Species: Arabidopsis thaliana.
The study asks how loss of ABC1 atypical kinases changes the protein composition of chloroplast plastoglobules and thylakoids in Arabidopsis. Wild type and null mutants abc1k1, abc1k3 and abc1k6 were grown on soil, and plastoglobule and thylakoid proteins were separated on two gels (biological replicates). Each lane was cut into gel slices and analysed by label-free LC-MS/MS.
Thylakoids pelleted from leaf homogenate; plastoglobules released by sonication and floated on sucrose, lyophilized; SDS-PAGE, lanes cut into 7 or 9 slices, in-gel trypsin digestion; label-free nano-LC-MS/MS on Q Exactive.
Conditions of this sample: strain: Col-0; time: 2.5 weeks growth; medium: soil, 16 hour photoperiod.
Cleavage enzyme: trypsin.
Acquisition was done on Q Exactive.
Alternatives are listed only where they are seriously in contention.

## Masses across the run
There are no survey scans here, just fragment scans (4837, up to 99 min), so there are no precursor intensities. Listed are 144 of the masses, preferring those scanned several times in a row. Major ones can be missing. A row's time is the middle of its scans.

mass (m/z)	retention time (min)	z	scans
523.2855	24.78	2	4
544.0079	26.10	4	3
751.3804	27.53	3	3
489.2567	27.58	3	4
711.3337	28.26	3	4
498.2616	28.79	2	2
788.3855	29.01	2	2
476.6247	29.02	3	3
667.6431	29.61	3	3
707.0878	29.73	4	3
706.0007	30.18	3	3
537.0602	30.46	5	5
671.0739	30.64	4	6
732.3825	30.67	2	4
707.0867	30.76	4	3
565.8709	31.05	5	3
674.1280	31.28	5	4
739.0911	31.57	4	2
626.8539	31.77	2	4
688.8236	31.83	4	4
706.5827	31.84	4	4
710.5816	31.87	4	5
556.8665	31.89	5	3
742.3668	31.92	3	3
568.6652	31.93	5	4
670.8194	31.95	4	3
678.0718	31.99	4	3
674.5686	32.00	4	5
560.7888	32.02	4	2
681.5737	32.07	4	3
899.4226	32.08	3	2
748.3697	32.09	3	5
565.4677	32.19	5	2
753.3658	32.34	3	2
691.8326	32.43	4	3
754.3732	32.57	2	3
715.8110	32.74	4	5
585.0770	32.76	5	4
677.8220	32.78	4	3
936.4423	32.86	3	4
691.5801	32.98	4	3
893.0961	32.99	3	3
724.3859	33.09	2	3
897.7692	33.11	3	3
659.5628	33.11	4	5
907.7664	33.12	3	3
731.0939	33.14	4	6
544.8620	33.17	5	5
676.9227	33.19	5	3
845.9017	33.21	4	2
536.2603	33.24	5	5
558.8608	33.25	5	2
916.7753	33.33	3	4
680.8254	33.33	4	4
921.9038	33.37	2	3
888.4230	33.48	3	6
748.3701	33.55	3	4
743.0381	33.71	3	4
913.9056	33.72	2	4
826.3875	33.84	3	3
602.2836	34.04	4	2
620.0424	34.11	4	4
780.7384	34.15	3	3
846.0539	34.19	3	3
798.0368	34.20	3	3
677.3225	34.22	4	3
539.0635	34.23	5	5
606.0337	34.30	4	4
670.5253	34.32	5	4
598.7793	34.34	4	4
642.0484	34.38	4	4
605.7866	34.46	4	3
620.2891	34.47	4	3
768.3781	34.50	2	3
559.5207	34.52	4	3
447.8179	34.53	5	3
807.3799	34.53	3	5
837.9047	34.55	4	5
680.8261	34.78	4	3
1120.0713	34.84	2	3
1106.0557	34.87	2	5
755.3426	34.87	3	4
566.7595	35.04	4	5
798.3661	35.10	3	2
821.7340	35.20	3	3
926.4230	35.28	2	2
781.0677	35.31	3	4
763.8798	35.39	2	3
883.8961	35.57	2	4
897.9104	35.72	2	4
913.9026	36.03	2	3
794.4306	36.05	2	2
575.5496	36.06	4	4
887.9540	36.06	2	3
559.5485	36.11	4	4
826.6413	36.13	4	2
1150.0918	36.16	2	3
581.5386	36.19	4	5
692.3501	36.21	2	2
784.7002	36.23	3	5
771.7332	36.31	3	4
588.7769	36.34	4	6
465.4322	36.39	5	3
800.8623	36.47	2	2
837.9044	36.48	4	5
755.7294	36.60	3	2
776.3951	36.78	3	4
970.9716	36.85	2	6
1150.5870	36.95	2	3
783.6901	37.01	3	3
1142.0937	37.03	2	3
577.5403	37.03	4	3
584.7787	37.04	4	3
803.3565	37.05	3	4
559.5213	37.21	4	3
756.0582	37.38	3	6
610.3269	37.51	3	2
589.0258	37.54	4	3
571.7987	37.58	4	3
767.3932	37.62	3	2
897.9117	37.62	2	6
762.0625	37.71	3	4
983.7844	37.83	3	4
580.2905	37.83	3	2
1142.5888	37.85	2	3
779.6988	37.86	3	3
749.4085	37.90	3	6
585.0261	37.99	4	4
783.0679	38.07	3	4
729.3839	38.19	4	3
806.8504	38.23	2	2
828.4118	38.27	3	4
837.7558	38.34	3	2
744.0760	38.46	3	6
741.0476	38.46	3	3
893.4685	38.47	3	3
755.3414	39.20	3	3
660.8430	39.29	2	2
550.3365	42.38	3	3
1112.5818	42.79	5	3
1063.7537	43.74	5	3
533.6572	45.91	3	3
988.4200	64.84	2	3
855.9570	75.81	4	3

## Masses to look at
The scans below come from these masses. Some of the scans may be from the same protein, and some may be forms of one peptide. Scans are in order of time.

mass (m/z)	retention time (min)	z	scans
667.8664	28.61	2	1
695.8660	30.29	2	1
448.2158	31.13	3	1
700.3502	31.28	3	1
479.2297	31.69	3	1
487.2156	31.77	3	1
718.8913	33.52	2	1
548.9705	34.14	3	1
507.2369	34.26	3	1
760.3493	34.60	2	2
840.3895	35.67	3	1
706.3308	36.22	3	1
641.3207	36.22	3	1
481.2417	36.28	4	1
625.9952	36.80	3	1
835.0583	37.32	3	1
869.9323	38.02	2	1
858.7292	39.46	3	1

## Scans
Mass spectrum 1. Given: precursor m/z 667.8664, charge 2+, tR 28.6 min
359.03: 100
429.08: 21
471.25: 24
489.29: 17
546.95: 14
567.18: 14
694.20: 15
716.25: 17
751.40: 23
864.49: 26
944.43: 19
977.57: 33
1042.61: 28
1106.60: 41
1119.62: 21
Leading candidate: VEELIM[Oxidation]DTLKK
Estimated confidence: good, 90%
Protein: Presequence protease 1, chloroplastic/mitochondrial (PREP1, Q9LJL3)
Peak labels:
b4	471.25
y8 2+	489.29
y6	751.40
y7	864.49
y8	977.57
y9-CH4SO	1042.61
y9	1106.60

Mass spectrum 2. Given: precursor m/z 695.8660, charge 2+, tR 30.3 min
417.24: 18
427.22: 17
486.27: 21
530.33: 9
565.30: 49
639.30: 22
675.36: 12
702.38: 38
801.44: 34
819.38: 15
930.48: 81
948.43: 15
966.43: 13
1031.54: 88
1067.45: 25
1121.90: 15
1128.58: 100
Leading candidate: YVPTEVGDINGVK
Estimated confidence: firm, 99%
Protein: Presequence protease 1, chloroplastic/mitochondrial (PREP1, Q9LJL3) (or a close relative)
Peak labels:
y4	417.24
internal-VPTE	427.22
y5	530.33
y7	702.38
y8	801.44
y9	930.48
y10	1031.54
y11	1128.58

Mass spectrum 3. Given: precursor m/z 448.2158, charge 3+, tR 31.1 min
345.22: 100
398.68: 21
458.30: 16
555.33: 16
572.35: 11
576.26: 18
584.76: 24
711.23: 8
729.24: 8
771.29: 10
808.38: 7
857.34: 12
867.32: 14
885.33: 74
Leading candidate: GVYSQPDNILGR with an aluminium ion in place of three protons (+23.958 Da) (unlocalised)
Estimated confidence: tentative, 40%
Protein: Presequence protease 1, chloroplastic/mitochondrial (PREP1, Q9LJL3) (or a close relative), if the peptide is right
Peak labels:
y3	345.22
y4	458.30
y5-NH3	555.33
y5	572.35
y10-H2O 2+	584.76
b7	771.29
y7	808.38
b8-H2O	867.32
b8	885.33

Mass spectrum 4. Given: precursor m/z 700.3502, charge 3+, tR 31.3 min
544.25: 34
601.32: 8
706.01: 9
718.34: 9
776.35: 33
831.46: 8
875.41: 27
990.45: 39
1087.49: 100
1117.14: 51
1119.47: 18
Leading candidate: AVATQPAPLYPDVGQDEAEK
Estimated confidence: tentative, 60%
Protein: Presequence protease 1, chloroplastic/mitochondrial (PREP1, Q9LJL3), if the peptide is right
Peak labels:
y10 2+	544.25
y7	776.35
b9-H2O	831.46
y8	875.41
y9	990.45
y10	1087.49

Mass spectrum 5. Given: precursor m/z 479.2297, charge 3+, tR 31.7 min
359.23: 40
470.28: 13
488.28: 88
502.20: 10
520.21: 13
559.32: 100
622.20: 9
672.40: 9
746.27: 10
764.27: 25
Leading candidate: AAM[Oxidation]TEEDLAELAR
Estimated confidence: good, 90%
Protein: Presequence protease 1, chloroplastic/mitochondrial (PREP1, Q9LJL3)
Peak labels:
y4-H2O	470.28
y4	488.28
b5-H2O	502.20
b5	520.21
y5	559.32
y6	672.40
b7-H2O	746.27
b7	764.27

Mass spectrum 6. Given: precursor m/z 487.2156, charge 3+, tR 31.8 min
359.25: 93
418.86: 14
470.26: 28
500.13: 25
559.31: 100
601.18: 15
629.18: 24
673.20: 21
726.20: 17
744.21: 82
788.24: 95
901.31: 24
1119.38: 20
Leading candidate: AAM[Oxidation]TEEDLAELAR, carrying an aluminium ion in place of three protons (+23.958 Da) at an undetermined site
Estimated confidence: tentative, 40%
Protein: Presequence protease 1, chloroplastic/mitochondrial (PREP1, Q9LJL3), if the peptide is right
Peak labels:
y4-H2O	470.26
y5	559.31
b6	673.20
b7	788.24
b8	901.31

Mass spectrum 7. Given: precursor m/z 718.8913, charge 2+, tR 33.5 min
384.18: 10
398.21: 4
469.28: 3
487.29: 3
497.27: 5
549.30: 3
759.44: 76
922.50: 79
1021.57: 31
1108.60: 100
Leading candidate: TGGISVYPLTSSVR
Estimated confidence: good, 90%
Protein: Presequence protease 1, chloroplastic/mitochondrial (PREP1, Q9LJL3)
Peak labels:
b5-H2O	398.21
b6-H2O	497.27
y5	549.30
y7	759.44
y8	922.50
y9	1021.57
y10	1108.60

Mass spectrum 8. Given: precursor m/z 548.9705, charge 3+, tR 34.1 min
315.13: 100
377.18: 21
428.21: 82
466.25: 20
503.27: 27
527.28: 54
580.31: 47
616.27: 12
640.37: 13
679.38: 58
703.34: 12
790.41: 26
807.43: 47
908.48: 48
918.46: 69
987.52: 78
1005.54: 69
Leading candidate: NEAIVIPTQVNYVGK
Estimated confidence: firm, 99%
Protein: Presequence protease 1, chloroplastic/mitochondrial (PREP1, Q9LJL3) (or a close relative)
Peak labels:
b3	315.13
internal-VNY	377.18
b4	428.21
y9 2+	503.27
b5	527.28
y5	580.31
b6	640.37
y6	679.38
internal-PTQVNY	703.34
y7-NH3	790.41
y7	807.43
y8	908.48
y9-H2O	987.52
y9	1005.54

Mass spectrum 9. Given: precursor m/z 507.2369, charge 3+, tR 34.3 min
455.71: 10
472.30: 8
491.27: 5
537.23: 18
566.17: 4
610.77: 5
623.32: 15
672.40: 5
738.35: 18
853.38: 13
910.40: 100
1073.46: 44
Leading candidate: IWFYGDDDPVHR
Estimated confidence: firm, 99%
Protein: Presequence protease 1, chloroplastic/mitochondrial (PREP1, Q9LJL3) (or a close relative)
Peak labels:
y8 2+	455.71
y4-NH3	491.27
y9 2+	537.23
y10 2+	610.77
y5	623.32
y6	738.35
y7	853.38
y8	910.40
y9	1073.46

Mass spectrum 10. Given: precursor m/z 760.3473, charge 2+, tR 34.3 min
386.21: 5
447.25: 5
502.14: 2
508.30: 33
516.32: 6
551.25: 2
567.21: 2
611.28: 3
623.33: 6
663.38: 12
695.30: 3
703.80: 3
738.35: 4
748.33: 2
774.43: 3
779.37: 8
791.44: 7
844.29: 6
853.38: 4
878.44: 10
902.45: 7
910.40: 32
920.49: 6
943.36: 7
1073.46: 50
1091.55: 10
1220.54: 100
The same neutral mass as scan 9, in a different charge state and at about the same time. Recurring here: scan 9's y5, y6, y7, y8 and y9.
Leading candidate: IWFYGDDDPVHR
Estimated confidence: good, 90%
Protein: Presequence protease 1, chloroplastic/mitochondrial (PREP1, Q9LJL3) (or a close relative)
Peak labels:
y4	508.30
y5	623.33
y11-NH3 2+	695.30
y11 2+	703.80
y6	738.35
y7	853.38
y8	910.40
y9	1073.46
y10	1220.54

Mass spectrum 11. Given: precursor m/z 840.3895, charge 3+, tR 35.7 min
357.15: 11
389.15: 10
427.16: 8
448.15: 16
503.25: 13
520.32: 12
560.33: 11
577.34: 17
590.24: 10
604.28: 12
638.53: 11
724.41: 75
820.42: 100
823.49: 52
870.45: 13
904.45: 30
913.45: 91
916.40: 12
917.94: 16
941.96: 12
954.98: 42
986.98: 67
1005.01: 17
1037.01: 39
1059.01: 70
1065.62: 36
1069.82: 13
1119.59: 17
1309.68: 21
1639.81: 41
Leading candidate: TGC[Carbamidomethyl]EVM[Oxidation]SVSNEDENKVFGVVFR
Estimated confidence: good, 90%
Protein: Presequence protease 1, chloroplastic/mitochondrial (PREP1, Q9LJL3)
Peak labels:
internal-C[Carbamidomethyl]EV	389.15
b4	448.15
y4	520.32
y5-NH3	560.33
y5	577.34
y6	724.41
y14 2+	820.42
y7	823.49
y16-H2O 2+	904.45
y16 2+	913.45
y17-CH4SO 2+	954.98
y17 2+	986.98
y9	1065.62
y11	1309.68
y14	1639.81

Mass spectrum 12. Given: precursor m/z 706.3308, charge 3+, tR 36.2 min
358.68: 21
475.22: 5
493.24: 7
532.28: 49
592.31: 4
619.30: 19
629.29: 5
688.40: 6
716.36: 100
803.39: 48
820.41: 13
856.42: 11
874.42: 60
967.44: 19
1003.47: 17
Leading candidate: VLSEYLDM[Oxidation]FEASPSPNSSK
Estimated confidence: good, 90%
Protein: Presequence protease 1, chloroplastic/mitochondrial (PREP1, Q9LJL3)
Peak labels:
y7 2+	358.68
y6	619.30
y7	716.36
y8	803.39
b7	820.41
y9-H2O	856.42
y9	874.42
b8	967.44
y10	1003.47

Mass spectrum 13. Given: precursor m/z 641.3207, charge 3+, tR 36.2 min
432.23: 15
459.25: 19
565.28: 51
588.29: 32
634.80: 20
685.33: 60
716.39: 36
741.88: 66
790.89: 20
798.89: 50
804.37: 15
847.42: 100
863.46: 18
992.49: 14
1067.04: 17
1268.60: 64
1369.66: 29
Leading candidate: DIPNLTFEEFKEFHR
Estimated confidence: firm, 99%
Protein: Presequence protease 1, chloroplastic/mitochondrial (PREP1, Q9LJL3)
Peak labels:
y6 2+	432.23
y3	459.25
y13 3+	565.28
y4	588.29
y9 2+	634.80
y10 2+	685.33
y5	716.39
y11 2+	741.88
y12 2+	798.89
y13 2+	847.42
y6	863.46
y7	992.49
y9	1268.60
y10	1369.66

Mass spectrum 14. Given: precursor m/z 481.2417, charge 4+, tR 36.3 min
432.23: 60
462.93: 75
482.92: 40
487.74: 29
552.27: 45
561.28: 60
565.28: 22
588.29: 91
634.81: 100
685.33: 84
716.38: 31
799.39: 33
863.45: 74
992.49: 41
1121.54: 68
The same neutral mass as scan 13, at another charge and at about the same time. The peaks in common include scan 13's y4, y5, y6, y6 2+, y7, y9 2+, y10 2+ and y13 3+.
Leading candidate: DIPNLTFEEFKEFHR
Estimated confidence: firm, 99%
Protein: Presequence protease 1, chloroplastic/mitochondrial (PREP1, Q9LJL3)
Peak labels:
y6 2+	432.23
y7-H2O 2+	487.74
y8-H2O 2+	552.27
y8 2+	561.28
y13 3+	565.28
y4	588.29
y9 2+	634.81
y10 2+	685.33
y5	716.38
y6	863.45
y7	992.49
y8	1121.54

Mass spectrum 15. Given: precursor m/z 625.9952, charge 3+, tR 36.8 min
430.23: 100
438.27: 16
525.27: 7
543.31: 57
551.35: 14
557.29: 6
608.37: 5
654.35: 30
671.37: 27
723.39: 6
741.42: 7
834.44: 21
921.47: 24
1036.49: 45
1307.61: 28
Leading candidate: AIIGTIGDVDSYQLPDAK
Estimated confidence: good, 90%
Protein: Presequence protease 1, chloroplastic/mitochondrial (PREP1, Q9LJL3) (or a close relative)
Peak labels:
y4	430.23
b5-H2O	438.27
y5	543.31
b6-H2O	551.35
b7-H2O	608.37
y6-NH3	654.35
y6	671.37
b8-H2O	723.39
b8	741.42
y7	834.44
y8	921.47
y9	1036.49
y12	1307.61

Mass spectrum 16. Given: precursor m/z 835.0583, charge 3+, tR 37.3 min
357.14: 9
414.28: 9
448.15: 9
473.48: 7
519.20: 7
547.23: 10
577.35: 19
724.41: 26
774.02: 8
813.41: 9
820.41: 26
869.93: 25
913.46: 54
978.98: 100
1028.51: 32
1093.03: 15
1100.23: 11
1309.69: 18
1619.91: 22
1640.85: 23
Against scan 11, this peptide measures about 15.99 Da lighter. Shared peaks include that scan's b4, y5, y6, y11, y14 2+ and y16 2+. Moved by the same mass, divided by the ion's charge: that scan's y17 2+ to 978.98.
Leading candidate: TGC[Carbamidomethyl]EVMSVSNEDENKVFGVVFR
Estimated confidence: good, 90%
Protein: Presequence protease 1, chloroplastic/mitochondrial (PREP1, Q9LJL3)
Peak labels:
b4	448.15
y5	577.35
y6	724.41
y14 2+	820.41
y15 2+	869.93
y16 2+	913.46
y17 2+	978.98
y18 2+	1028.51
y19 2+	1093.03
y11	1309.69

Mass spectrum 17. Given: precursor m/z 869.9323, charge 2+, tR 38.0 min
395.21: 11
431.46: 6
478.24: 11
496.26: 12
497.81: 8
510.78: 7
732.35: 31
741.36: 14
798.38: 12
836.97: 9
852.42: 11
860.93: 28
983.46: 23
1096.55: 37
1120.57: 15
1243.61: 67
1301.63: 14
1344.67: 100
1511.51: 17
Leading candidate: GSLHTFLNAFTYPDR
Estimated confidence: good, 90%
Protein: Presequence protease 1, chloroplastic/mitochondrial (PREP1, Q9LJL3) (or a close relative)
Peak labels:
b4	395.21
b5-H2O	478.24
b5	496.26
y12-H2O 2+	732.35
y12 2+	741.36
y6	798.38
p-H2O 2+	860.93
y8	983.46
y9	1096.55
y10	1243.61
y11	1344.67

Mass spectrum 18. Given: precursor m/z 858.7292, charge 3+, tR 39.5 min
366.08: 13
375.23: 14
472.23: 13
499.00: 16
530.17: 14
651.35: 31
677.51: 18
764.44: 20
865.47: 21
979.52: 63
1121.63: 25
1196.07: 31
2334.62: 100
Leading candidate: LAEEGFDNDAVEASM[Oxidation]NTIEFSLR
Estimated confidence: tentative, 60%
Protein: Presequence protease 1, chloroplastic/mitochondrial (PREP1, Q9LJL3), if the peptide is right
Peak labels:
y5	651.35
y6	764.44
y7	865.47
y8	979.52

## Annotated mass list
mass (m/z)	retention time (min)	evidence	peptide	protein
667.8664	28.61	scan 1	VEELIM[Oxidation]DTLKK	PREP1
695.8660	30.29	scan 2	YVPTEVGDINGVK	PREP1 (or a close relative)
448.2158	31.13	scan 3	GVYSQPDNILGR plus an aluminium ion in place of three protons (+23.958 Da), site not determined (only a guess)	PREP1 (or a close relative), if the peptide is right
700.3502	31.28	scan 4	AVATQPAPLYPDVGQDEAEK (uncertain)	PREP1, if the peptide is right
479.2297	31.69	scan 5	AAM[Oxidation]TEEDLAELAR	PREP1
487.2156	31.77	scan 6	AAM[Oxidation]TEEDLAELAR with an aluminium ion in place of three protons (+23.958 Da) (unlocalised) (only a guess)	PREP1, if the peptide is right
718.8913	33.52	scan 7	TGGISVYPLTSSVR	PREP1
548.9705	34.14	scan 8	NEAIVIPTQVNYVGK	PREP1 (or a close relative)
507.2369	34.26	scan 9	IWFYGDDDPVHR	PREP1 (or a close relative)
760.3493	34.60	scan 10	IWFYGDDDPVHR	PREP1 (or a close relative)
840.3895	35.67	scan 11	TGC[Carbamidomethyl]EVM[Oxidation]SVSNEDENKVFGVVFR	PREP1
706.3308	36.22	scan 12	VLSEYLDM[Oxidation]FEASPSPNSSK	PREP1
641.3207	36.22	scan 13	DIPNLTFEEFKEFHR	PREP1
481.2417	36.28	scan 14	DIPNLTFEEFKEFHR	PREP1
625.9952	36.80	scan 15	AIIGTIGDVDSYQLPDAK	PREP1 (or a close relative)
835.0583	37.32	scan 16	TGC[Carbamidomethyl]EVMSVSNEDENKVFGVVFR	PREP1
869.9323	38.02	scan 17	GSLHTFLNAFTYPDR	PREP1 (or a close relative)
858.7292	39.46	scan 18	LAEEGFDNDAVEASM[Oxidation]NTIEFSLR (uncertain)	PREP1, if the peptide is right

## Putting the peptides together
- Scans 1, 2, 5, 7, 8, 9, 10, 11, 12, 13, 14, 15, 16 and 17: 11 peptides of Presequence protease 1, chloroplastic/mitochondrial (PREP1, Q9LJL3). These scans cover residues 130-151, 187-201, 298-312, 322-333, 336-354, 461-471, 589-601, 636-648, 707-720, 887-901 and 989-1006 of its 1080 residues. 5 of the peptides could also come from a close relative. Scans 3, 4, 6 and 18 may belong here too.